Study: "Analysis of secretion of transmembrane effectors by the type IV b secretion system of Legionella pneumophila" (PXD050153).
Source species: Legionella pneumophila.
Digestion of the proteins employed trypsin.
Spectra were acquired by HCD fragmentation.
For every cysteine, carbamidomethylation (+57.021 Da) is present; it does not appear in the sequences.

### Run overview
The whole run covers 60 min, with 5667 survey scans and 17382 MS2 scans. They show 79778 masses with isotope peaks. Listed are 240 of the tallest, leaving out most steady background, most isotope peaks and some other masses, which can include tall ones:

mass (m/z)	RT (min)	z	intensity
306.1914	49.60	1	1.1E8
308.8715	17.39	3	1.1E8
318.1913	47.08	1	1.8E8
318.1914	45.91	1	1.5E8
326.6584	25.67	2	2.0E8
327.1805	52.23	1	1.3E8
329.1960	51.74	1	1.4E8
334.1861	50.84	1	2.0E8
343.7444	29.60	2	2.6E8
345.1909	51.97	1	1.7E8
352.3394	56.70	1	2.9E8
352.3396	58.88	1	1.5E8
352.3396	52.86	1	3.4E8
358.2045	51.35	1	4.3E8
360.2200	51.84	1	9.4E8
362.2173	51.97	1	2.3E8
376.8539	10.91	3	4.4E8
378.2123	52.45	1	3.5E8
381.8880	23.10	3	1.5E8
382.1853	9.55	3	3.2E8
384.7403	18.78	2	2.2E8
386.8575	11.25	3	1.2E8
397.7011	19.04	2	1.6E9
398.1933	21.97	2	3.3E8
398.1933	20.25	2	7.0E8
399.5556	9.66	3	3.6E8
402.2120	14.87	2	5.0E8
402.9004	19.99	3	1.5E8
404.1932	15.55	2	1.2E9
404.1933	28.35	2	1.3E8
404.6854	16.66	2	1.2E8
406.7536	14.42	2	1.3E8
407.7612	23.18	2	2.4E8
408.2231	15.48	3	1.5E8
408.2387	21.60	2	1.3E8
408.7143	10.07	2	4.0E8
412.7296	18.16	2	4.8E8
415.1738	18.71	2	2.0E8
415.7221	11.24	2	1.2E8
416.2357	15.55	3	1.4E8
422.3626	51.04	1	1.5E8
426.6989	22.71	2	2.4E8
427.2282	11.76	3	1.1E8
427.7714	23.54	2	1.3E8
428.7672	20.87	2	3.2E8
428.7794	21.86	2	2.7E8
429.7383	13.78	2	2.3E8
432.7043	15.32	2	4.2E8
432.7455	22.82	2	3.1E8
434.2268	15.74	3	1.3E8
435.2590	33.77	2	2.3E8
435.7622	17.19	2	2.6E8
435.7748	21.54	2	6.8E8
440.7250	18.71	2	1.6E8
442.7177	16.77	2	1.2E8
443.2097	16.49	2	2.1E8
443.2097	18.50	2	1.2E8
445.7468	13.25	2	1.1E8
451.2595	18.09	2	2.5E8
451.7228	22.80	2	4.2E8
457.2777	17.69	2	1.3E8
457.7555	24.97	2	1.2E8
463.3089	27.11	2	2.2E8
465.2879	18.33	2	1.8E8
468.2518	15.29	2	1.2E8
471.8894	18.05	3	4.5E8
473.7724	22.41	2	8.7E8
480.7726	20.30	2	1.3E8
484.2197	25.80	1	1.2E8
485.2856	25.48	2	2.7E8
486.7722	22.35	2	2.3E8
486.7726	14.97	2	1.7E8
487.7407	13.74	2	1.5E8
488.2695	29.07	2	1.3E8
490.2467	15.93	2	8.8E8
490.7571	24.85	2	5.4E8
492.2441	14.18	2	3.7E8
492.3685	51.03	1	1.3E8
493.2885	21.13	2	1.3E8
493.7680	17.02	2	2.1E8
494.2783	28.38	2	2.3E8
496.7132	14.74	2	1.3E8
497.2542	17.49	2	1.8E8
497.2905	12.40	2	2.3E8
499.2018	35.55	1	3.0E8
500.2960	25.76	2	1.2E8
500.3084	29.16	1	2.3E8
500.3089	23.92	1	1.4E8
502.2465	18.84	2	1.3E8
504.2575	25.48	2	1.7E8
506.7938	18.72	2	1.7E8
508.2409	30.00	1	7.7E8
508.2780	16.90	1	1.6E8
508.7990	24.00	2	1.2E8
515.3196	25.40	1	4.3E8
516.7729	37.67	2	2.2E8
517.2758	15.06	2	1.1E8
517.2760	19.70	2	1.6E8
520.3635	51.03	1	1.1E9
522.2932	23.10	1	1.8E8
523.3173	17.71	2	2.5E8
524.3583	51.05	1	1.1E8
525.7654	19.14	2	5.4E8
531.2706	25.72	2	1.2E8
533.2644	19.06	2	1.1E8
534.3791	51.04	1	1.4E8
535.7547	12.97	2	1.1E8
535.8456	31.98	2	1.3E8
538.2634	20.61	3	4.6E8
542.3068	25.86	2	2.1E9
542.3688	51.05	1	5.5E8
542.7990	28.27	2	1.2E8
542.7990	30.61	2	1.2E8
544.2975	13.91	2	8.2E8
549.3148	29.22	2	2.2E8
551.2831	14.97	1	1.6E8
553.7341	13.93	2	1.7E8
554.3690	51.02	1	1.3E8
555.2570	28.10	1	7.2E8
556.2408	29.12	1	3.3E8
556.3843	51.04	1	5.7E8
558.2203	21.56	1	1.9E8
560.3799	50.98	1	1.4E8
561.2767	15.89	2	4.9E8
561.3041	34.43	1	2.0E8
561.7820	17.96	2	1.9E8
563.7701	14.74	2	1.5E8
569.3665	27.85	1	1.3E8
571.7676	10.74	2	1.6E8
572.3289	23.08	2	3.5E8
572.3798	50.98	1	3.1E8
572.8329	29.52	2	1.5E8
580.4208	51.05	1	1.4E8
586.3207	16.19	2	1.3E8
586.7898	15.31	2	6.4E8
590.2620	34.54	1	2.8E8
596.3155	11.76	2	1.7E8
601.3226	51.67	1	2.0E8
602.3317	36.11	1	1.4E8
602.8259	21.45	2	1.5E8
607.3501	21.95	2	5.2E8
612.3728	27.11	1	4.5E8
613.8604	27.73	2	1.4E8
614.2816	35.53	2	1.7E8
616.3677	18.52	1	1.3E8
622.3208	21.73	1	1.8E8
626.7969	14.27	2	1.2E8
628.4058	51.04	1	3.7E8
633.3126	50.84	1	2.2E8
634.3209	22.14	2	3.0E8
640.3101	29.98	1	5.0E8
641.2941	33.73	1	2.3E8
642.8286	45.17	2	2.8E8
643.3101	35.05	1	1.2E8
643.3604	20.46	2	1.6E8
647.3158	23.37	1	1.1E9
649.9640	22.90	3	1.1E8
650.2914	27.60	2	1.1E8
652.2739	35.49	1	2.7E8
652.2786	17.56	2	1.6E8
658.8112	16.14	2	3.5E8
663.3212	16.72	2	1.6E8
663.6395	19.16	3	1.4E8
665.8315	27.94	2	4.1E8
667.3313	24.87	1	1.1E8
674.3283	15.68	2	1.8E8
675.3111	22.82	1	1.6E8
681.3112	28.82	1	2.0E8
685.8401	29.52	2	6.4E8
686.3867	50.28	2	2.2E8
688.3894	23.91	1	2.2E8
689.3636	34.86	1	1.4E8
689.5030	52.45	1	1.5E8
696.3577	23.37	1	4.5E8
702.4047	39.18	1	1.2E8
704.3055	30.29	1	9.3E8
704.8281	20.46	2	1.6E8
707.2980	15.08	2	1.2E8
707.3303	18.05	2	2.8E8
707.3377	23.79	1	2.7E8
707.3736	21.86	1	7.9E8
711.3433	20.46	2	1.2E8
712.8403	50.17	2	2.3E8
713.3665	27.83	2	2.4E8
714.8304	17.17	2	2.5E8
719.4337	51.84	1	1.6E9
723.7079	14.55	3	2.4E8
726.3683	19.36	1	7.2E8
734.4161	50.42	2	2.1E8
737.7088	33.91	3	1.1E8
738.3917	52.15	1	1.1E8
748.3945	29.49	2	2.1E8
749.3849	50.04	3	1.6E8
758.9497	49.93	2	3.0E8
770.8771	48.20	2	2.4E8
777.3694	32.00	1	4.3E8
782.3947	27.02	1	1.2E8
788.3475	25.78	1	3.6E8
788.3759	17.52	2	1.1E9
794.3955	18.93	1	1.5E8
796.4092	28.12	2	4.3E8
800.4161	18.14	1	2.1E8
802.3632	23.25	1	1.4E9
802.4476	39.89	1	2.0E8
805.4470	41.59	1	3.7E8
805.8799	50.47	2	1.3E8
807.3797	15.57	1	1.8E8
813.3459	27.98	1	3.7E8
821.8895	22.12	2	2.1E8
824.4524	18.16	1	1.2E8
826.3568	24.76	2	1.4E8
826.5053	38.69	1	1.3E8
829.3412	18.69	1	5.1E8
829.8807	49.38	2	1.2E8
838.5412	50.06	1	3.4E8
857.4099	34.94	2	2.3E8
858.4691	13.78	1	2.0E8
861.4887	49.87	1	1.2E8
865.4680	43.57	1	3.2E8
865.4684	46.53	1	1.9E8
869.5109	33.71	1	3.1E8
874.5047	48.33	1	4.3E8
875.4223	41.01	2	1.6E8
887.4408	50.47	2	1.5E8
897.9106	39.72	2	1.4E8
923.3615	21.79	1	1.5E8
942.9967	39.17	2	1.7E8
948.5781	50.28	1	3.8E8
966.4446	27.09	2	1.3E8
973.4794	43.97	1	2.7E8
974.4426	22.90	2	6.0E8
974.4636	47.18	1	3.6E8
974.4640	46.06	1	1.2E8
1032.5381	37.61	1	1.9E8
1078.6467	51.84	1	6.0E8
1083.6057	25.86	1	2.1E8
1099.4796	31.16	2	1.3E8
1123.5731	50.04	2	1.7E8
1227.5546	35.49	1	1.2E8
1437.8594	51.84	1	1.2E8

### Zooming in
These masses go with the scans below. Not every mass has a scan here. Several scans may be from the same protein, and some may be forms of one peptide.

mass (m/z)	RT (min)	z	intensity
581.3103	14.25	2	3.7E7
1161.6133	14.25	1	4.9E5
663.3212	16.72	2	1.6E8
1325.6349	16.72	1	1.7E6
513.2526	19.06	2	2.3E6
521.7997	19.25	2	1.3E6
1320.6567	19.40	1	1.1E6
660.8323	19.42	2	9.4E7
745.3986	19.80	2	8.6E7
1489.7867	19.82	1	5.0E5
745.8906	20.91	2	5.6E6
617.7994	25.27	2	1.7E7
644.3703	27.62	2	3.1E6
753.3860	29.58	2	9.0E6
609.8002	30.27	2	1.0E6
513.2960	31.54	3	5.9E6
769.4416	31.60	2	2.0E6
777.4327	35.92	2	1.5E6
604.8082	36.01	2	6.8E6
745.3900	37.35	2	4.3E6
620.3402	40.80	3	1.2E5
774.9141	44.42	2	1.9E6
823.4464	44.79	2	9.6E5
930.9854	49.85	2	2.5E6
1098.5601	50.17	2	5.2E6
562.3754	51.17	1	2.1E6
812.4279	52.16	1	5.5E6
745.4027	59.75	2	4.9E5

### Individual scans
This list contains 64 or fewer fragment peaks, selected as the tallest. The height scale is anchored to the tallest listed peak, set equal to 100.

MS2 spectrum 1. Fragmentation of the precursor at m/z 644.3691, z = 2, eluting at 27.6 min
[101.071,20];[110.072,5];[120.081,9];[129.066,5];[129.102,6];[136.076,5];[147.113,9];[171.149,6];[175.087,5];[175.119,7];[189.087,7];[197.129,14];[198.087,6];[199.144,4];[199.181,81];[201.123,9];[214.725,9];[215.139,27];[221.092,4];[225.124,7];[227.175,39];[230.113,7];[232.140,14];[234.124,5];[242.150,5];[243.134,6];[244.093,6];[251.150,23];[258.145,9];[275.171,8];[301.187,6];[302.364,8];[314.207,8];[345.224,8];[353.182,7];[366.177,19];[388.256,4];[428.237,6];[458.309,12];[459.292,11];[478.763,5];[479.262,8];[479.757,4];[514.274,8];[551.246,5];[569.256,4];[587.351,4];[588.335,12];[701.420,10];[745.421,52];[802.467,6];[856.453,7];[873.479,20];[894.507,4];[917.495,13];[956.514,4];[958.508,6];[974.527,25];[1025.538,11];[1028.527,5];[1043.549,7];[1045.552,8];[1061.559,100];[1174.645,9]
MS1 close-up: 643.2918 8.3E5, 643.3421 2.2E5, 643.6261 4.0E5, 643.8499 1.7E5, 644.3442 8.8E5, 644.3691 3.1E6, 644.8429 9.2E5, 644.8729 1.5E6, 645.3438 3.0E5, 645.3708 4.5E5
Hits: {"ILSTQTGELLGR": "99%"}
Ion assignments: 101.071 immonium Q | 175.119 y(1) | 189.087 internal ST | 199.181 a(2) | 201.123 internal LS | 215.139 internal EL-CO | 225.124 internal EL-H2O | 227.175 b(2) | 230.113 internal TQ | 232.140 y(2) | 243.134 internal EL | 314.207 b(3) | 345.224 y(3) | 428.237 y(8)-H2O²⁺ | 458.309 y(4) | 478.763 y(9)-H2O²⁺ | 587.351 y(5) | 745.421 y(7) | 856.453 y(8)-NH3 | 873.479 y(8) | 956.514 y(9)-H2O | 974.527 y(9) | 1043.549 y(10)-H2O | 1061.559 y(10) | 1174.645 y(11)

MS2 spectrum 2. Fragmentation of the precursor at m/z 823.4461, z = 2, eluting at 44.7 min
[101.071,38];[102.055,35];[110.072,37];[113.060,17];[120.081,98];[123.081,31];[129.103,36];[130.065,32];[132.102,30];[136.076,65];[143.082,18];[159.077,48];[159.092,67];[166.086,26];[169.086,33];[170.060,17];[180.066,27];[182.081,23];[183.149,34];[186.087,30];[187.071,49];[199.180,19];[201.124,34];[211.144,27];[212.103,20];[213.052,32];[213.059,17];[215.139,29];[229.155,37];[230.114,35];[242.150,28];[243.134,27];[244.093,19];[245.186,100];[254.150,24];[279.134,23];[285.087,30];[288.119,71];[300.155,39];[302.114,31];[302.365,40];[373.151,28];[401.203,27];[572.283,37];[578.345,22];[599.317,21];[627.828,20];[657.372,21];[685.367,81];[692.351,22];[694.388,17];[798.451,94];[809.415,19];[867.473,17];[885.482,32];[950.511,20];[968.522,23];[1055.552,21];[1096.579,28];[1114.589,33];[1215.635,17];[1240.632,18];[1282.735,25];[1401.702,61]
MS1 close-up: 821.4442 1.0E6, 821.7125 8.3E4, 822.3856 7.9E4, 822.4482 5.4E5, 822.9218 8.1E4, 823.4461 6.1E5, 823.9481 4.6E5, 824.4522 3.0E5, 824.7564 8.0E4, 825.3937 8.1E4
Hits: {"TGYLHILSTQTGELL": "99%"}
Ion assignments: 101.071 immonium Q | 102.055 immonium E | 110.072 immonium H | 132.102 y(1) | 136.076 immonium Y | 159.077 b(2) | 245.186 y(2) | 288.119 internal TGE | 300.155 internal GEL | 401.203 internal TGEL | 572.283 b(5) | 599.317 b(11)-H2O²⁺ | 627.828 b(12)-H2O²⁺ | 657.372 a(6) | 685.367 b(6) | 692.351 b(13)-H2O²⁺ | 798.451 b(7) | 867.473 b(8)-H2O | 885.482 b(8) | 968.522 b(9)-H2O | 1096.579 b(10)-H2O | 1114.589 b(10) | 1215.635 b(11) | 1401.702 b(13)

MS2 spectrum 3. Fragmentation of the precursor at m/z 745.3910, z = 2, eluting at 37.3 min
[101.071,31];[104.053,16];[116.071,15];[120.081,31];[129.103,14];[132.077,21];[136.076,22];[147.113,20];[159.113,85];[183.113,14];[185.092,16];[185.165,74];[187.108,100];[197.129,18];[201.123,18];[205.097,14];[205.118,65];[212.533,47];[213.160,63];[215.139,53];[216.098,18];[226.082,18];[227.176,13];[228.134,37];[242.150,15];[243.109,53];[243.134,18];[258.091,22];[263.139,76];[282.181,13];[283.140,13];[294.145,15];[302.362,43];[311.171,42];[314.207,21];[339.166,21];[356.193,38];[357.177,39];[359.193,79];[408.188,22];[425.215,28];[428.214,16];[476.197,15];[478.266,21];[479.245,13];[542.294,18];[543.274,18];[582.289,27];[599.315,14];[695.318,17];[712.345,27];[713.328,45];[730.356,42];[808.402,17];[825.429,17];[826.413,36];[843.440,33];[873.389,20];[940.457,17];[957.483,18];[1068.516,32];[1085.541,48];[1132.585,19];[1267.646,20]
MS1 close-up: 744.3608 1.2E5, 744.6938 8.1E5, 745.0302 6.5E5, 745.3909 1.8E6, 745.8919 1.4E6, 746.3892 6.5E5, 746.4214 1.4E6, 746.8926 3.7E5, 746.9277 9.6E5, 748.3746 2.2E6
Hits: {"VLTNNGMLNQLSVS": "99%"}
Ion assignments: 101.071 immonium Q | 104.053 immonium M | 185.165 a(2) | 187.108 y(2)-H2O | 205.118 y(2) | 213.160 b(2) | 314.207 b(3) | 356.193 internal LNQ | 542.294 b(5) | 582.289 b(6)-NH3 | 599.315 b(6) | 712.345 b(7)-H2O | 713.328 b(7)-NH3 | 730.356 b(7) | 825.429 b(8)-H2O | 826.413 b(8)-NH3 | 843.440 b(8) | 940.457 b(9)-NH3 | 957.483 b(9) | 1068.516 b(10)-NH3 | 1085.541 b(10) | 1267.646 b(12)-H2O

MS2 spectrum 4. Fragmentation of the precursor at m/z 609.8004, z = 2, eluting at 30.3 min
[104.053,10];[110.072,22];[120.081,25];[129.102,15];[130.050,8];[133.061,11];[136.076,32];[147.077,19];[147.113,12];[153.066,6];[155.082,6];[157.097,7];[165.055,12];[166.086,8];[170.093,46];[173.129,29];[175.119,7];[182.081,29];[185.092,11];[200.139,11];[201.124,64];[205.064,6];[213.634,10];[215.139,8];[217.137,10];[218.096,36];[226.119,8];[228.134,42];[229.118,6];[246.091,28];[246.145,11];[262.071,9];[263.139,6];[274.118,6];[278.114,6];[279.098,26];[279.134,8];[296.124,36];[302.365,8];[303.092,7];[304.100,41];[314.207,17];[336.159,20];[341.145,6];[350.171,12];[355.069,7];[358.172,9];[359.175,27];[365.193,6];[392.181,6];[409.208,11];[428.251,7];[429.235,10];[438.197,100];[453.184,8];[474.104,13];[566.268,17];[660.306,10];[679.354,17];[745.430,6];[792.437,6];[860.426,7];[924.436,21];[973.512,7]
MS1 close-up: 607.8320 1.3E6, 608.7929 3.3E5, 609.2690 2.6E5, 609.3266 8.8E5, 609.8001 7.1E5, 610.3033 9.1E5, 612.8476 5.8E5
Hits: {"NMLLSHNNLY": "99%"}
Ion assignments: 104.053 immonium M | 110.072 immonium H | 136.076 immonium Y | 182.081 y(1) | 218.096 a(2) | 246.091 b(2) | 314.207 internal LLS | 359.175 b(3) | 392.181 y(3)-NH3 | 409.208 y(3) | 453.184 internal SHNN | 660.306 y(5) | 860.426 y(7) | 924.436 b(8) | 973.512 y(8)

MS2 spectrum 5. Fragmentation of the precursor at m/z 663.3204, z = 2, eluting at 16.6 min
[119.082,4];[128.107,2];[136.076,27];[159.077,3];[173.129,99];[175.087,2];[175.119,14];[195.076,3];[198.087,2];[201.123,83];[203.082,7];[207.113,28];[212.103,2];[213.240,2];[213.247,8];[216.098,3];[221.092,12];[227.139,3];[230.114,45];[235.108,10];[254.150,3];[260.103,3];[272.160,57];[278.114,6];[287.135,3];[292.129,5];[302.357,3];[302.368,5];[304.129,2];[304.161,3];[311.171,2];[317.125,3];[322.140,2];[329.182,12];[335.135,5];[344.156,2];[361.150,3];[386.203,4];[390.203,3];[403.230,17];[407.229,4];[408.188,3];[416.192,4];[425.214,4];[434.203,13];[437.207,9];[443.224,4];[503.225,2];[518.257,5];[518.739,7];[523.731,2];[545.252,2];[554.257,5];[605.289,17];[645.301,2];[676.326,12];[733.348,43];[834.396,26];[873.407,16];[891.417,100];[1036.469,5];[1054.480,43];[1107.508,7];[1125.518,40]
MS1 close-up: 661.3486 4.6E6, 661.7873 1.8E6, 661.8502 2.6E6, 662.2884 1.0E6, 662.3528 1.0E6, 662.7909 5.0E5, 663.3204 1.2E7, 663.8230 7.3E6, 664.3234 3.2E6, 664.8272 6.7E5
Hits: {"SIAYGTGASDVER": "99%"}
Ion assignments: 136.076 immonium Y | 159.077 internal GT | 173.129 a(2) | 175.119 y(1) | 198.087 internal GTG-H2O | 201.123 b(2) | 207.113 internal AY-CO | 212.103 internal TGA-H2O | 216.098 internal GTG | 221.092 internal YG | 230.114 internal TGA | 235.108 internal AY | 254.150 b(3)-H2O | 272.160 b(3) | 287.135 y(2)-NH3 | 292.129 internal AYG | 304.129 internal YGT-H2O | 304.161 y(2) | 322.140 internal YGT | 386.203 y(3)-NH3 | 403.230 y(3) | 437.207 y(9)-H2O²⁺ | 518.257 y(4) | 518.739 y(10)-H2O²⁺ | 554.257 y(11)-H2O²⁺ | 605.289 y(5) | 676.326 y(6) | 733.348 y(7) | 834.396 y(8) | 873.407 y(9)-H2O | 891.417 y(9) | 1036.469 y(10)-H2O | 1054.480 y(10) | 1107.508 y(11)-H2O | 1125.518 y(11)

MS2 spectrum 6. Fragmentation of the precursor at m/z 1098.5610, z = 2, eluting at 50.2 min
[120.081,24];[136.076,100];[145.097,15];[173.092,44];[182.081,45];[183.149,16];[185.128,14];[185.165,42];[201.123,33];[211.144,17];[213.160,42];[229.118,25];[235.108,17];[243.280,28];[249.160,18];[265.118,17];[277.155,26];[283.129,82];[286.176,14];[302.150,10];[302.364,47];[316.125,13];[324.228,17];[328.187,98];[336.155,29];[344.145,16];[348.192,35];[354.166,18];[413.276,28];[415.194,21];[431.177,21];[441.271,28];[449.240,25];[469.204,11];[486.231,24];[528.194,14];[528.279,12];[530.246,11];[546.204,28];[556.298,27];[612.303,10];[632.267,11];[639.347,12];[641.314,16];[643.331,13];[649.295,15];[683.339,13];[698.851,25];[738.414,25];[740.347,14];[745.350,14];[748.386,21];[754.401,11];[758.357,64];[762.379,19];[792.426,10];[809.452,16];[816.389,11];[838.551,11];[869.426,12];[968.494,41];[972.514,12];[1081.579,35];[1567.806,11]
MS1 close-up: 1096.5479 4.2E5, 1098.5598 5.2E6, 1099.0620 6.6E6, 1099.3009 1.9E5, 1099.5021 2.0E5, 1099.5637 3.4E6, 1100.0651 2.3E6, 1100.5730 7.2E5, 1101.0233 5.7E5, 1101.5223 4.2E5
Hits: {"LVDIDSDPIISNNVAYLATY": "99%"}
Ion assignments: 136.076 immonium Y | 145.097 internal AT-CO | 173.092 internal AT | 182.081 y(1) | 183.149 internal PI-CO | 185.128 internal LA | 185.165 a(2) | 201.123 internal IS | 211.144 internal PI | 213.160 b(2) | 229.118 internal DI | 235.108 internal AY | 249.160 internal YL-CO | 265.118 y(2)-H2O | 277.155 internal YL | 283.129 y(2) | 286.176 internal LAT | 316.125 internal SNN | 324.228 internal PII | 328.187 b(3) | 336.155 y(3)-H2O | 344.145 internal DID | 348.192 internal AYL | 354.166 y(3) | 413.276 a(4) | 415.194 internal SNNV | 431.177 internal DIDS | 441.271 b(4) | 449.240 y(4)-H2O | 556.298 b(5) | 612.303 y(5)-H2O | 639.347 internal PIISNN | 643.331 b(6) | 683.339 y(6)-H2O | 740.347 b(7)-H2O | 758.357 b(7) | 968.494 b(9) | 1081.579 b(10)

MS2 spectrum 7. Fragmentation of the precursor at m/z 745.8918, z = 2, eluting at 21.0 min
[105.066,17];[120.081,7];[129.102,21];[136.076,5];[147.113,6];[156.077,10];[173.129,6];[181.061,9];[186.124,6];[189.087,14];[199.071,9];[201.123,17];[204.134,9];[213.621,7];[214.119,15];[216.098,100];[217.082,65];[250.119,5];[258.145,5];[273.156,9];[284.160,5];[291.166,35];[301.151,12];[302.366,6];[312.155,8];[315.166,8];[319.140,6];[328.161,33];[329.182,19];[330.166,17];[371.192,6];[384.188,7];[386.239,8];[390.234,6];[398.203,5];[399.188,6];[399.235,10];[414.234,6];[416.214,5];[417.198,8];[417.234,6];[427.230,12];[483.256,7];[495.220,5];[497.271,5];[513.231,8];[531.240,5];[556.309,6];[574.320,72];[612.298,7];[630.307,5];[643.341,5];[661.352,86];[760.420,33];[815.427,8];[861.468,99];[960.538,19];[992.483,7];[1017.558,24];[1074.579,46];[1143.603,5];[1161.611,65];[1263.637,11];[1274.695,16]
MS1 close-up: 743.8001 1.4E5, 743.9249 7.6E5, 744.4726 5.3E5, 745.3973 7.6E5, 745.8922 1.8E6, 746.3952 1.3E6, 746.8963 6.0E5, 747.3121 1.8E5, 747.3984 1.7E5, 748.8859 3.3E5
Hits: {"SQ(deam)LSGGVTVSPSVSGK": "95%"}
Ion assignments: 129.102 y(1)-H2O | 147.113 y(1) | 173.129 internal LS-CO | 186.124 y(2)-H2O | 189.087 a(2) | 199.071 b(2)-H2O | 201.123 internal LS | 204.134 y(2) | 214.119 internal GGV | 217.082 b(2) | 258.145 internal LSG | 273.156 y(3)-H2O | 284.160 internal VSP | 291.166 y(3) | 301.151 internal SGGV | 312.155 b(3)-H2O | 315.166 internal LSGG | 330.166 b(3) | 371.192 internal VSPS | 390.234 y(4) | 399.188 b(4)-H2O | 417.198 b(4) | 513.231 b(6)-H2O | 531.240 b(6) | 556.309 y(6)-H2O | 574.320 y(6) | 612.298 b(7)-H2O | 630.307 b(7) | 643.341 y(7)-H2O | 661.352 y(7) | 760.420 y(8) | 861.468 y(9) | 960.538 y(10) | 1017.558 y(11) | 1074.579 y(12) | 1143.603 y(13)-H2O | 1161.611 y(13) | 1274.695 y(14)

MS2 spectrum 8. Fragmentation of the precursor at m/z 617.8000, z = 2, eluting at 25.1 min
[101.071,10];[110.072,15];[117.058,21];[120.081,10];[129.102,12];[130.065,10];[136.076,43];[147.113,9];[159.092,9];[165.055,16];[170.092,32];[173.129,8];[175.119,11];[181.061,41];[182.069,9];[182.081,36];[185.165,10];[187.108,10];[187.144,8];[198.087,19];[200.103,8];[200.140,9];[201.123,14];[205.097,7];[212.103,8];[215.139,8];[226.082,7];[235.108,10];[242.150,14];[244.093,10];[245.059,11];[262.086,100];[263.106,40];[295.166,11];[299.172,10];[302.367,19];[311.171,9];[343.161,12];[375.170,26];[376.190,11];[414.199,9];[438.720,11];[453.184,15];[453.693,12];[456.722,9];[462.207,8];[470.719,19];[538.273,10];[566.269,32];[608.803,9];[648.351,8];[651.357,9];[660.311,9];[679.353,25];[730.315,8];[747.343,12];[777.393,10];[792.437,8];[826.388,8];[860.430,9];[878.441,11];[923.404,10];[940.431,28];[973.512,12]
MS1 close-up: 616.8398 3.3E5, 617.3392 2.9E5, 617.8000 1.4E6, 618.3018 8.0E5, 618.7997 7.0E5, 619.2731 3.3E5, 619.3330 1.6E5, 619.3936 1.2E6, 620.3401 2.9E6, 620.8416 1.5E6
Relative to scan 4, the neutral mass is about 16.00 Da heavier. Shared peaks include scan 4's y(1), y(5), y(7) and y(8). Moved by the same mass: scan 4's b(2) to 262.086, b(3) to 375.170, b(8) to 940.431.
Hits: {"NM(ox)LLSHNNLY": "99%"}
Ion assignments: 110.072 immonium H | 136.076 immonium Y | 182.081 y(1) | 198.087 b(2)-CH4SO | 245.059 b(2)-NH3 | 262.086 b(2) | 295.166 y(2) | 311.171 b(3)-CH4SO | 375.170 b(3) | 453.184 internal SHNN | 462.207 b(8)-NH3²⁺ | 470.719 b(8)²⁺ | 648.351 b(6)-CH4SO | 660.311 y(5) | 730.315 y(6)-NH3 | 747.343 y(6) | 826.388 b(7) | 860.430 y(7) | 923.404 b(8)-NH3 | 940.431 b(8) | 973.512 y(8)

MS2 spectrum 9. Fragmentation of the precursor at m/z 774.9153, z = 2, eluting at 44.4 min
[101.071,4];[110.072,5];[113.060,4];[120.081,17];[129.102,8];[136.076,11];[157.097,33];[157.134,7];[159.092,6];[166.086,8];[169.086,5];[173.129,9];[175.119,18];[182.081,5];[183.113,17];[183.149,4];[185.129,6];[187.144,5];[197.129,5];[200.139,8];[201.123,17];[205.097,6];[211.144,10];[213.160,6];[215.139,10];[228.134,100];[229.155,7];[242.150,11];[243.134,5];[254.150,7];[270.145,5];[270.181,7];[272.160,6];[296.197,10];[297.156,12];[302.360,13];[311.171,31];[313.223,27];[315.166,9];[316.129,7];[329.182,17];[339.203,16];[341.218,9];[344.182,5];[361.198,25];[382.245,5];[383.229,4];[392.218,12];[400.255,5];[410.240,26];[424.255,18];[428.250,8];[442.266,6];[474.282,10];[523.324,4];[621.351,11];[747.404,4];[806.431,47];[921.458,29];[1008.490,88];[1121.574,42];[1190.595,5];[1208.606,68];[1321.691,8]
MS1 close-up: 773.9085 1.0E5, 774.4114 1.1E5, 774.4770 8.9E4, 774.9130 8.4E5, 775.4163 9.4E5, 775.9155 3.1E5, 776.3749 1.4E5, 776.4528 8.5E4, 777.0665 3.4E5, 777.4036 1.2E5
Hits: {"VGALSLSDGQFIWR": "99%"}
Ion assignments: 101.071 immonium Q | 120.081 immonium F | 129.102 a(2) | 157.097 b(2) | 157.134 internal AL-CO | 159.092 immonium W | 173.129 internal LS-CO | 175.119 y(1) | 183.113 internal LS-H2O | 185.129 internal AL | 200.139 a(3) | 201.123 internal LS | 228.134 b(3) | 242.150 internal GAL | 254.150 internal ALS-H2O | 272.160 internal ALS | 313.223 a(4) | 329.182 internal GALS | 341.218 b(4) | 361.198 y(2) | 400.255 a(5) | 410.240 b(5)-H2O | 428.250 b(5) | 474.282 y(3) | 523.324 b(6)-H2O | 621.351 y(4) | 806.431 y(6) | 921.458 y(7) | 1008.490 y(8) | 1121.574 y(9) | 1190.595 y(10)-H2O | 1208.606 y(10) | 1321.691 y(11)

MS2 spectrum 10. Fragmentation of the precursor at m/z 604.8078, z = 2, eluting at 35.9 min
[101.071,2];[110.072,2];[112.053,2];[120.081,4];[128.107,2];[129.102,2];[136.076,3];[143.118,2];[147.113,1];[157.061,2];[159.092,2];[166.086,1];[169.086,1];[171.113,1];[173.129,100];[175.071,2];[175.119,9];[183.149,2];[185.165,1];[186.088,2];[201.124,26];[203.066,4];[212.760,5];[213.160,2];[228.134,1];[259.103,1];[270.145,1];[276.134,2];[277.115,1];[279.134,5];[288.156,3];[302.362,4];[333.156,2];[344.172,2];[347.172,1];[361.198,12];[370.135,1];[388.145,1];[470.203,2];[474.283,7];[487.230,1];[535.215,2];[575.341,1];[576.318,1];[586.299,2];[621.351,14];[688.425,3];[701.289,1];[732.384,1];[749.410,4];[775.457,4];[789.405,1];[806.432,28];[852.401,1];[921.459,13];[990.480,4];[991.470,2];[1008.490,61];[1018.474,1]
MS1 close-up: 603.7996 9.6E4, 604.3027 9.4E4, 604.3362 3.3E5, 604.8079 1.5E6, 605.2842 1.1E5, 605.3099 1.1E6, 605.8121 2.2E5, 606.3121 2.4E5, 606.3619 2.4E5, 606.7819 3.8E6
Relative to scan 9, the neutral mass is about 340.21 Da lighter. Shared peaks include scan 9's y(1), y(2), y(3), y(4), y(6), y(7) and y(8).
Hits: {"SLSDGQFIWR": "99%"}
Ion assignments: 101.071 immonium Q | 120.081 immonium F | 159.092 immonium W | 173.129 a(2) | 175.071 internal SD-CO | 175.119 y(1) | 186.088 internal GQ | 201.124 b(2) | 203.066 internal SD | 270.145 b(3)-H2O | 276.134 internal QF | 288.156 b(3) | 333.156 internal GQF | 344.172 y(2)-NH3 | 361.198 y(2) | 388.145 internal SDGQ | 474.283 y(3) | 621.351 y(4) | 732.384 y(5)-NH3 | 749.410 y(5) | 789.405 y(6)-NH3 | 806.432 y(6) | 921.459 y(7) | 990.480 y(8)-H2O | 991.470 y(8)-NH3 | 1008.490 y(8)

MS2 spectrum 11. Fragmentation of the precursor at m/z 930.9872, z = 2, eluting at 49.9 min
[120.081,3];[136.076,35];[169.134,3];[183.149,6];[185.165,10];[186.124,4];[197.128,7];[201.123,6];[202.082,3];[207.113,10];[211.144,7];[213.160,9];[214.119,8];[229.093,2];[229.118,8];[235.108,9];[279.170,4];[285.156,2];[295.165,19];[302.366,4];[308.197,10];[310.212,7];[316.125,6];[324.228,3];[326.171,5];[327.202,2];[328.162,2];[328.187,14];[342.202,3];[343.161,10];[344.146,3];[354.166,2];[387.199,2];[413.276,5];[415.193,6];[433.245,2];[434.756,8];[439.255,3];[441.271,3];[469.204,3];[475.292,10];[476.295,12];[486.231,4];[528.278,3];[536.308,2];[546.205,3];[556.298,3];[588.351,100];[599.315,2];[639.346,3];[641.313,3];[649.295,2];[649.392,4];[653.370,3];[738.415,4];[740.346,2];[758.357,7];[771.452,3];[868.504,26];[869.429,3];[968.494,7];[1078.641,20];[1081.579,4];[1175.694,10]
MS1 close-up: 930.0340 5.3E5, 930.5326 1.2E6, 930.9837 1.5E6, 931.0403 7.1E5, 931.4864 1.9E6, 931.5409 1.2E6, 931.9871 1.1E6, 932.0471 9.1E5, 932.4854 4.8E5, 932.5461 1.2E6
Compared with scan 6, the neutral mass is about 335.15 Da lighter. Shared peaks include scan 6's b(2), b(3), b(4), b(5), b(7), b(9) and b(10).
Hits: {"LVDIDSDPIISNNVAYL": "99%"}
Ion assignments: 136.076 immonium Y | 185.165 a(2) | 213.160 b(2) | 285.156 internal NVA | 295.165 y(2) | 316.125 internal SNN | 324.228 internal PII | 326.171 internal DPI | 328.162 internal NNV | 328.187 b(3) | 344.146 internal DID | 413.276 a(4) | 415.193 internal SNNV | 439.255 internal DPII | 441.271 b(4) | 556.298 b(5) | 639.346 internal PIISNN | 740.346 b(7)-H2O | 758.357 b(7) | 968.494 b(9) | 1081.579 b(10)

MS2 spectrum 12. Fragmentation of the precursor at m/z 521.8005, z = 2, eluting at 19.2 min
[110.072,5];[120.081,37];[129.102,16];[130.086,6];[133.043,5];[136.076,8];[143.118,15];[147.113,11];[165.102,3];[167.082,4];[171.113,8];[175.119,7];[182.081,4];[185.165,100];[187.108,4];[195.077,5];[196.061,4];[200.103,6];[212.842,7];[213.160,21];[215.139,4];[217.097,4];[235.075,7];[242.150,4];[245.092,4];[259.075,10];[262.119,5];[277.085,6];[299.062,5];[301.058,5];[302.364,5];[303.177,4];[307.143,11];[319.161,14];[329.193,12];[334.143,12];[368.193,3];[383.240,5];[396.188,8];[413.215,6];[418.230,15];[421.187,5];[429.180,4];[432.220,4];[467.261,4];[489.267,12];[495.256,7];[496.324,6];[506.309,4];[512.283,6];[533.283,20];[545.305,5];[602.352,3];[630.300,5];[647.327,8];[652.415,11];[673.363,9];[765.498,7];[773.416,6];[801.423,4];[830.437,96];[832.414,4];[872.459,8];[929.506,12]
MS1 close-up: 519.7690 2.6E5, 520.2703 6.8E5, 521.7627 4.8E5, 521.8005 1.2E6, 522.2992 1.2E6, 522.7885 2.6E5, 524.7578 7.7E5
Hits: {"LVGGNLAVGDK": "99%"}
Ion assignments: 129.102 y(1)-H2O | 130.086 y(1)-NH3 | 143.118 internal AV-CO | 147.113 y(1) | 171.113 internal AV | 185.165 a(2) | 213.160 b(2) | 319.161 y(3) | 418.230 y(4) | 489.267 y(5) | 602.352 y(6) | 773.416 y(8) | 830.437 y(9) | 929.506 y(10)

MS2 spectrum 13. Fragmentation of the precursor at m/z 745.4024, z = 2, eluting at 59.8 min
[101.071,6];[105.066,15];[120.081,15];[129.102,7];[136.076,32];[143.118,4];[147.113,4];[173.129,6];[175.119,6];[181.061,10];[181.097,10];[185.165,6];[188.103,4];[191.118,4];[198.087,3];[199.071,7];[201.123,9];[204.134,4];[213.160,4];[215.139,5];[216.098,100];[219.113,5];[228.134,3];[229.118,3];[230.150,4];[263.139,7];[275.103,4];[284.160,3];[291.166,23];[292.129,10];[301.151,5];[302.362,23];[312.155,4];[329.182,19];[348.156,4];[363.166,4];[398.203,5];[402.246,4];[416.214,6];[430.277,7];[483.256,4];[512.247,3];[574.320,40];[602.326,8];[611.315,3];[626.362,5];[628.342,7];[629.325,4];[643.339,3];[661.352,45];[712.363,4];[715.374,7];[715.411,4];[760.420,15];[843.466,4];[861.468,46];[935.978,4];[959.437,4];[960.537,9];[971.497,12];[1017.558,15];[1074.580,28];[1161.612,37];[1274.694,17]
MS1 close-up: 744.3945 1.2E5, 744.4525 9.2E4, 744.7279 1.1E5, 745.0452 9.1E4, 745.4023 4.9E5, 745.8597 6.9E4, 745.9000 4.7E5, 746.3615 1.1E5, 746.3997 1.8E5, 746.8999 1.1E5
Against scan 7, the neutral mass is about 0.98 Da lighter. Recurring here: that scan's y(7), y(8), y(9), y(10), y(11), y(12), y(13) and y(14). Moved by the same mass: that scan's b(2) to 216.098, b(3) to 329.182, b(4) to 416.214, b(7) to 629.325.
Hits: {"SQLSGGVTVSPSVSGK": "90%"}
Ion assignments: 101.071 immonium Q | 129.102 y(1)-H2O | 147.113 y(1) | 173.129 internal LS-CO | 188.103 a(2) | 198.087 b(2)-H2O | 199.071 b(2)-NH3 | 201.123 internal LS | 204.134 y(2) | 216.098 b(2) | 284.160 internal VSP | 291.166 y(3) | 301.151 internal SGGV | 312.155 b(3)-NH3 | 329.182 b(3) | 398.203 b(4)-H2O | 416.214 b(4) | 512.247 b(6)-H2O | 574.320 y(6) | 611.315 b(7)-H2O | 629.325 b(7) | 643.339 y(7)-H2O | 661.352 y(7) | 712.363 b(8)-H2O | 760.420 y(8) | 843.466 y(9)-H2O | 861.468 y(9) | 960.537 y(10) | 1017.558 y(11) | 1074.580 y(12) | 1161.612 y(13) | 1274.694 y(14)

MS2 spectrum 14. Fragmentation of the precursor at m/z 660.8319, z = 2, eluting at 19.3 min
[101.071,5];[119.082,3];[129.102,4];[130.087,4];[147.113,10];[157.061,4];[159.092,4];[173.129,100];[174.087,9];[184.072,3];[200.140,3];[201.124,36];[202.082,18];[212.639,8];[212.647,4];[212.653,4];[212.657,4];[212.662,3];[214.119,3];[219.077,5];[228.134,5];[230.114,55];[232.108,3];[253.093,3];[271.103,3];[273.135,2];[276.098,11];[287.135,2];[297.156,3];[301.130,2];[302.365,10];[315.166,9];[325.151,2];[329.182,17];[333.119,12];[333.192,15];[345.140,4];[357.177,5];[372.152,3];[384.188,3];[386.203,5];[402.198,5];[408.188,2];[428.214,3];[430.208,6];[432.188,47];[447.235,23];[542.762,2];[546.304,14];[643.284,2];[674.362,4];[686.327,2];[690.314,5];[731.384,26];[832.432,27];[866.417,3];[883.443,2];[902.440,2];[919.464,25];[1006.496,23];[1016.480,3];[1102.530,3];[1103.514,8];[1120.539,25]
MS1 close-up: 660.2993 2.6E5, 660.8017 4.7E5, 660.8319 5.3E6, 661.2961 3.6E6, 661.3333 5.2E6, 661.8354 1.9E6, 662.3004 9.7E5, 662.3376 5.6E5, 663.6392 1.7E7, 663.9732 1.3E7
Hits: {"SLNSSTGQVNWK": "99%"}
Ion assignments: 101.071 immonium Q | 129.102 y(1)-H2O | 130.087 y(1)-NH3 | 147.113 y(1) | 159.092 immonium W | 173.129 a(2) | 174.087 internal NS-CO | 184.072 internal NS-H2O | 200.140 internal LN-CO | 201.124 b(2) | 202.082 internal NS | 214.119 internal VN | 228.134 internal LN | 273.135 internal NW-CO | 287.135 internal TGQ | 297.156 b(3)-H2O | 301.130 internal NW | 315.166 b(3) | 333.192 y(2) | 384.188 b(4)-H2O | 386.203 internal TGQV | 402.198 b(4) | 430.208 y(3)-NH3 | 447.235 y(3) | 546.304 y(4) | 674.362 y(5) | 731.384 y(6) | 832.432 y(7) | 902.440 y(8)-NH3 | 919.464 y(8) | 1006.496 y(9) | 1102.530 y(10)-H2O | 1103.514 y(10)-NH3 | 1120.539 y(10)

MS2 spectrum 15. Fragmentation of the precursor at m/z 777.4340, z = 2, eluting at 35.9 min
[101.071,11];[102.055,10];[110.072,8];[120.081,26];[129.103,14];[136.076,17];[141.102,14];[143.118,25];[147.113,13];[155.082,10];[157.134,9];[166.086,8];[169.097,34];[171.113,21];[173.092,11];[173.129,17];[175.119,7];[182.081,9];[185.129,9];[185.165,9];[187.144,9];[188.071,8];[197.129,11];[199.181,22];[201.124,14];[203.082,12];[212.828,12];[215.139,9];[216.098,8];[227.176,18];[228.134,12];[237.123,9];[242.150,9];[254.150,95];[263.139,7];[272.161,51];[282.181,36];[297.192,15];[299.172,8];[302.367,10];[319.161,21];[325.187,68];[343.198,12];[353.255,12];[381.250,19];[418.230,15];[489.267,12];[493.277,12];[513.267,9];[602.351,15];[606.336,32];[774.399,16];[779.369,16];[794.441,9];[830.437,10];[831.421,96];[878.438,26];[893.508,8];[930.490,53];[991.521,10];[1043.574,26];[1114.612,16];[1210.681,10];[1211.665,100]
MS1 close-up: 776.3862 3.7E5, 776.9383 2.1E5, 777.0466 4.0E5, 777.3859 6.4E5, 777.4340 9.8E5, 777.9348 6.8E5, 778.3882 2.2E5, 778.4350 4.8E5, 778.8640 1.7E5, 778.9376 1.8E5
Against scan 12, this peptide measures about 511.27 Da heavier. Shared peaks include scan 12's y(1), y(3), y(4), y(5) and y(6).
Hits: {"GLTAPALVGGN(deam)LAVGDK": "98%"}
Ion assignments: 129.103 y(1)-H2O | 141.102 internal AP-CO | 143.118 a(2) | 147.113 y(1) | 155.082 internal TA-H2O | 157.134 internal AL-CO | 169.097 internal AP | 171.113 b(2) | 173.092 internal TA | 185.129 internal AL | 187.144 internal LT-CO | 197.129 internal LT-H2O | 215.139 internal LT | 228.134 internal AVG | 254.150 b(3)-H2O | 272.161 b(3) | 282.181 internal PAL | 319.161 y(3) | 325.187 b(4)-H2O | 343.198 b(4) | 381.250 internal PALV | 418.230 y(4) | 489.267 y(5) | 493.277 b(6)-H2O | 602.351 y(6) | 606.336 y(13)²⁺ | 774.399 y(8) | 831.421 y(9) | 930.490 y(10) | 1043.574 y(11) | 1114.612 y(12) | 1211.665 y(13)

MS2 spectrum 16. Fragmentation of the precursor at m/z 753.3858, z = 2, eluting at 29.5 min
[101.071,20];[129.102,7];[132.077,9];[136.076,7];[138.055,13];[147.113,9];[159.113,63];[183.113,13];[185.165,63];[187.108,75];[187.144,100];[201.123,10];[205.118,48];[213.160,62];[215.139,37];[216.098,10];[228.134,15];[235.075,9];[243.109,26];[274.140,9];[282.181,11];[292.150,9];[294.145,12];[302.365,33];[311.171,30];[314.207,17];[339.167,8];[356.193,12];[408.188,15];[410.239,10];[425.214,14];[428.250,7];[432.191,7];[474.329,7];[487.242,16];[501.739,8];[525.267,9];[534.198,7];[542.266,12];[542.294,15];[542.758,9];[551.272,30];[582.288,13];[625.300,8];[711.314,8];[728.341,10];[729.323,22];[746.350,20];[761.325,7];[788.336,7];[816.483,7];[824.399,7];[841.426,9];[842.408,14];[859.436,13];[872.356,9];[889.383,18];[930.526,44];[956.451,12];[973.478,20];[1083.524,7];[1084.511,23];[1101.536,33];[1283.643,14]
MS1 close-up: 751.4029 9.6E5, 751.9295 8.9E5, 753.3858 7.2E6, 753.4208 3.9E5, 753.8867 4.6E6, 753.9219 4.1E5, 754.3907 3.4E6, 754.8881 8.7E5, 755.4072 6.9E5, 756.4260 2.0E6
Compared with scan 3, the neutral mass is about 15.99 Da heavier. The peaks in common include scan 3's b(2), b(3), b(5) and y(2). Shifted by that mass: that scan's b(7) to 746.350, b(8) to 859.436, b(9) to 973.478, b(10) to 1101.536.
Hits: {"VLTNNGM(ox)LNQLSVS": "99%"}
Ion assignments: 101.071 immonium Q | 183.113 internal LS-H2O | 185.165 a(2) | 187.108 y(2)-H2O | 187.144 internal LT-CO | 201.123 internal LS | 205.118 y(2) | 213.160 b(2) | 215.139 internal LT | 216.098 internal TN | 228.134 internal LN | 243.109 internal NQ | 274.140 y(3)-H2O | 292.150 y(3) | 314.207 b(3) | 356.193 internal LNQ | 410.239 b(4)-H2O | 428.250 b(4) | 432.191 internal NGM(ox)L | 525.267 b(5)-NH3 | 542.294 b(5) | 582.288 b(6)-NH3 | 728.341 b(7)-H2O | 729.323 b(7)-NH3 | 746.350 b(7) | 841.426 b(8)-H2O | 842.408 b(8)-NH3 | 859.436 b(8) | 956.451 b(9)-NH3 | 973.478 b(9) | 1083.524 b(10)-H2O | 1084.511 b(10)-NH3 | 1101.536 b(10) | 1283.643 b(12)-H2O

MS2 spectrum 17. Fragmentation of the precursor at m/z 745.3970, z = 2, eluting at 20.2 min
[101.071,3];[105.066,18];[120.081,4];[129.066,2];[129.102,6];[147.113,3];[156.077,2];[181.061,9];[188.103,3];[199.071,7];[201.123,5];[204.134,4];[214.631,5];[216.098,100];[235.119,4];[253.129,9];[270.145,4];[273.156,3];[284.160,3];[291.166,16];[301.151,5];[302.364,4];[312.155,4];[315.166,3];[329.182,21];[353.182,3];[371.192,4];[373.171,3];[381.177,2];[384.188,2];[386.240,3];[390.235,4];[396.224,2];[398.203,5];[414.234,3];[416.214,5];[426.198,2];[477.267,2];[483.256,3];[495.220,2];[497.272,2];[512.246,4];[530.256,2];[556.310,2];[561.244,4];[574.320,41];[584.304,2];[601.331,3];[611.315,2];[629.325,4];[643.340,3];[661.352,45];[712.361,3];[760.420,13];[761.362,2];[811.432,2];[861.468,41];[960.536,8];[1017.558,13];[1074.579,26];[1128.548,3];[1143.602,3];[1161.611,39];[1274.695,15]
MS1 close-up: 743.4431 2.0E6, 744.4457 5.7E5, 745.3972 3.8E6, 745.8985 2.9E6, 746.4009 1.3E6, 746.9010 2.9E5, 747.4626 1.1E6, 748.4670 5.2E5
The same precursor as scan 13, but 40 min earlier. Recurring here: that scan's y(7), y(8), y(9), y(10), y(11), y(12), y(13) and y(14).
Hits: {"SQLSGGVTVSPSVSGK": "99%"}
Ion assignments: 101.071 immonium Q | 129.102 y(1)-H2O | 147.113 y(1) | 188.103 a(2) | 199.071 b(2)-NH3 | 201.123 internal LS | 204.134 y(2) | 216.098 b(2) | 273.156 y(3)-H2O | 284.160 internal VSP | 291.166 y(3) | 301.151 internal SGGV | 312.155 b(3)-NH3 | 315.166 internal LSGG | 329.182 b(3) | 371.192 internal VSPS | 390.235 y(4) | 398.203 b(4)-H2O | 416.214 b(4) | 477.267 y(5) | 512.246 b(6)-H2O | 530.256 b(6) | 556.310 y(6)-H2O | 574.320 y(6) | 601.331 a(7) | 611.315 b(7)-H2O | 629.325 b(7) | 643.340 y(7)-H2O | 661.352 y(7) | 712.361 b(8)-H2O | 760.420 y(8) | 811.432 b(9)-H2O | 861.468 y(9) | 960.536 y(10) | 1017.558 y(11) | 1074.579 y(12) | 1143.602 y(13)-H2O | 1161.611 y(13) | 1274.695 y(14)

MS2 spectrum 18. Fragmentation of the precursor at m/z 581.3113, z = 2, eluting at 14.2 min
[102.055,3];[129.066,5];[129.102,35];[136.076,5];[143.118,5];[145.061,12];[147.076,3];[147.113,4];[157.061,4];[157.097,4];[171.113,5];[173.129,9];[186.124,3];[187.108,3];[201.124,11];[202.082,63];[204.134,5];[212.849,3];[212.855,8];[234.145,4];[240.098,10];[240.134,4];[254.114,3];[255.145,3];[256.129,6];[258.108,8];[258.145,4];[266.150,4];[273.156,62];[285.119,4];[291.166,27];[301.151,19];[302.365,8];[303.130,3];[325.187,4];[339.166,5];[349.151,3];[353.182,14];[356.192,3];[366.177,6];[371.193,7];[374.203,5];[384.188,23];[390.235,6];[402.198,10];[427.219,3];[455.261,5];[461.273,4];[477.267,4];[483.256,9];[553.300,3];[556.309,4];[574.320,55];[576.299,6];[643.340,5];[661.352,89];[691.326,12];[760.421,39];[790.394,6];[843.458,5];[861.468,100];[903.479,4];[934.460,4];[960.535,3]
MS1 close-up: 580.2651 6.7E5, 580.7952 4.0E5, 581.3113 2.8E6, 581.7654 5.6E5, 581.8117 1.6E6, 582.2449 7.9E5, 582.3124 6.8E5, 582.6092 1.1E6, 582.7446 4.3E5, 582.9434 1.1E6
Relative to scan 17, this peptide measures about 328.17 Da lighter. Recurring here: that scan's y(3), y(4), y(5), y(6), y(7), y(8), y(9) and y(10). Shifted by that mass: scan 17's b(6) to 202.082 (b(3) here), b(7) to 301.151 (b(4) here).
Hits: {"SGGVTVSPSVSGK": "99%"}
Ion assignments: 129.102 y(1)-H2O | 145.061 b(2) | 147.113 y(1) | 157.097 internal GV | 173.129 internal VT-CO | 186.124 y(2)-H2O | 187.108 y(2)-NH3 | 201.124 internal VT | 202.082 b(3) | 204.134 y(2) | 240.134 internal GVT-H2O | 258.145 internal GVT | 273.156 y(3)-H2O | 291.166 y(3) | 301.151 b(4) | 371.193 internal VSPS | 374.203 a(5) | 384.188 b(5)-H2O | 390.235 y(4) | 402.198 b(5) | 477.267 y(5) | 483.256 b(6)-H2O | 556.309 y(6)-H2O | 574.320 y(6) | 643.340 y(7)-H2O | 661.352 y(7) | 760.421 y(8) | 843.458 y(9)-H2O | 861.468 y(9) | 960.535 y(10)

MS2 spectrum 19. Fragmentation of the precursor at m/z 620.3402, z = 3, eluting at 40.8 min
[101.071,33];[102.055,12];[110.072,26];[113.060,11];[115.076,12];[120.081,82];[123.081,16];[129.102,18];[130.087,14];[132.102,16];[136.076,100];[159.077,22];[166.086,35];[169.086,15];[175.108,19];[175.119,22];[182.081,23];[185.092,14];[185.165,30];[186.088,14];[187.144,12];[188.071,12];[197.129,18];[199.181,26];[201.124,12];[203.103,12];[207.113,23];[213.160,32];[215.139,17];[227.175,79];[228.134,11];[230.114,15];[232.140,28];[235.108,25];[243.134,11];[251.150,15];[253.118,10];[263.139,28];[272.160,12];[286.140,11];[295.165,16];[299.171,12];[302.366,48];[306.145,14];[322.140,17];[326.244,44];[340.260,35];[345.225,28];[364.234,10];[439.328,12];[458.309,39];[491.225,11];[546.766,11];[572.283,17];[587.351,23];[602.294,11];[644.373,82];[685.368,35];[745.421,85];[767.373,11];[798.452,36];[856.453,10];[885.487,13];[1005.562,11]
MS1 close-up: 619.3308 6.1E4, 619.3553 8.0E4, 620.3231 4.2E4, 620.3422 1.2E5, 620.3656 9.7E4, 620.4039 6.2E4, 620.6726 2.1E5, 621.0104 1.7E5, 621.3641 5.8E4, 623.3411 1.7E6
Relative to scan 2, the neutral mass is about 213.12 Da heavier. The peaks in common include that scan's b(2), b(5), b(6), b(7) and b(8). Moved by the same mass: scan 2's y(1) to 345.225 (y(3) here), y(2) to 458.309 (y(4) here).
Hits: {"TGYLHILSTQTGELLGR": "99%"}
Ion assignments: 101.071 immonium Q | 102.055 immonium E | 110.072 immonium H | 136.076 immonium Y | 159.077 b(2) | 175.119 y(1) | 232.140 y(2) | 322.140 b(3) | 345.225 y(3) | 364.234 internal LHI | 458.309 y(4) | 572.283 b(5) | 587.351 y(5) | 644.373 y(6) | 685.368 b(6) | 745.421 y(7) | 798.452 b(7) | 856.453 y(8)-NH3 | 885.487 b(8)

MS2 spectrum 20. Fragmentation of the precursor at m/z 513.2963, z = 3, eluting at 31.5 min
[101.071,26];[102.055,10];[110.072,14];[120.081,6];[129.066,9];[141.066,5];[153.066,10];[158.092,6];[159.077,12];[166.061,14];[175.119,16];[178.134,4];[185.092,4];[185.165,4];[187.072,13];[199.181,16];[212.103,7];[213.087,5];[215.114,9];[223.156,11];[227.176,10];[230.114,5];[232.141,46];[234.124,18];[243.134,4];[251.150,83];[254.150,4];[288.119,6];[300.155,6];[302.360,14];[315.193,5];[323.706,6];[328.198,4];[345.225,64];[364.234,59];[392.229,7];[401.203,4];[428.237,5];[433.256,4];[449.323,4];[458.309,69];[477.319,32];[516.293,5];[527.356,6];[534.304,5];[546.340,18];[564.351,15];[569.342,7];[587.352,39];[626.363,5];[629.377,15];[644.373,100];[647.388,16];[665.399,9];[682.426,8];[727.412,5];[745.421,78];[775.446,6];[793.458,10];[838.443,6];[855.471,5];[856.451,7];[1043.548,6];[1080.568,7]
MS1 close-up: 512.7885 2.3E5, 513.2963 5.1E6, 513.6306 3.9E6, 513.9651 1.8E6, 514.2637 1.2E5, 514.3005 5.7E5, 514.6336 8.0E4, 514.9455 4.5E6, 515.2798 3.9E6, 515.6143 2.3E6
Against scan 1, the neutral mass is about 250.14 Da heavier. Recurring here: that scan's y(1), y(2), y(3), y(4), y(5) and y(7). Shifted by that mass: that scan's b(2) to 477.319 (b(4) here), b(3) to 564.351 (b(5) here).
Hits: {"LHILSTQTGELLGR": "99%"}
Ion assignments: 101.071 immonium Q | 102.055 immonium E | 110.072 immonium H | 141.066 internal TG-H2O | 158.092 y(1)-NH3 | 159.077 internal TG | 175.119 y(1) | 187.072 internal GE | 199.181 internal IL-CO | 212.103 internal TQ-H2O | 215.114 y(2)-NH3 | 223.156 a(2) | 227.176 internal IL | 230.114 internal TQ | 232.141 y(2) | 243.134 internal EL | 251.150 b(2) | 288.119 internal TGE | 300.155 internal GEL | 328.198 y(3)-NH3 | 345.225 y(3) | 364.234 b(3) | 401.203 internal TGEL | 428.237 y(8)-H2O²⁺ | 449.323 a(4) | 458.309 y(4) | 477.319 b(4) | 546.340 b(5)-H2O | 564.351 b(5) | 569.342 y(5)-H2O | 587.352 y(5) | 626.363 y(6)-H2O | 644.373 y(6) | 647.388 b(6)-H2O | 665.399 b(6) | 727.412 y(7)-H2O | 745.421 y(7) | 775.446 b(7)-H2O | 793.458 b(7) | 855.471 y(8)-H2O | 856.451 y(8)-NH3 | 1043.548 y(10)-H2O | 1080.568 b(10)

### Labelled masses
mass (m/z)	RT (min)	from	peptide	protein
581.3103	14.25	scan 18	SGGVTVSPSVSGK	bamB
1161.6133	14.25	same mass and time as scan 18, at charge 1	SGGVTVSPSVSGK	bamB
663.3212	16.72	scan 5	SIAYGTGASDVER	bamB
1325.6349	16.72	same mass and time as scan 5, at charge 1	SIAYGTGASDVER	bamB
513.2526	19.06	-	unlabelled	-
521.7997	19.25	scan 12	LVGGNLAVGDK	bamB
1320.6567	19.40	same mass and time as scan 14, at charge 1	SLNSSTGQVNWK	bamB
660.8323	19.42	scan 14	SLNSSTGQVNWK	bamB
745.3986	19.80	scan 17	SQLSGGVTVSPSVSGK	bamB
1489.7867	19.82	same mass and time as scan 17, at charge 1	SQLSGGVTVSPSVSGK	bamB
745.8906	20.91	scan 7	SQ(deam)LSGGVTVSPSVSGK	bamB
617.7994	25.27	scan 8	NM(ox)LLSHNNLY	bamB
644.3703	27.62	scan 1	ILSTQTGELLGR	bamB
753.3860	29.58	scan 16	VLTNNGM(ox)LNQLSVS	bamB
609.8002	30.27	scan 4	NMLLSHNNLY	bamB
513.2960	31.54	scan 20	LHILSTQTGELLGR	bamB
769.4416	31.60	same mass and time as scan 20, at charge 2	LHILSTQTGELLGR	bamB
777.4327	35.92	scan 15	GLTAPALVGGN(deam)LAVGDK	bamB
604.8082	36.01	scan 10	SLSDGQFIWR	bamB (or a close relative)
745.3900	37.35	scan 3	VLTNNGMLNQLSVS	bamB
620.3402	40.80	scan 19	TGYLHILSTQTGELLGR	bamB
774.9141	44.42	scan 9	VGALSLSDGQFIWR	bamB (or a close relative)
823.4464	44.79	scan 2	TGYLHILSTQTGELL	bamB
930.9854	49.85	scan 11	LVDIDSDPIISNNVAYL	bamB
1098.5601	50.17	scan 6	LVDIDSDPIISNNVAYLATY	bamB
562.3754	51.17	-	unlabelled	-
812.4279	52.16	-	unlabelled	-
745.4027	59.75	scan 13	SQLSGGVTVSPSVSGK	bamB

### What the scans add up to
- Scans 1, 2, 3, 4, 5, 6, 7, 8, 9, 10, 11, 12, 13, 14, 15, 16, 17, 18, 19 and 20: 16 peptides of Outer membrane protein assembly factor BamB (bamB, Q5X521). These scans cover residues 223-255, 259-272, 280-289, 299-310, 318-367 and 371-384 of its 384 residues. 2 of the peptides could also come from a close relative.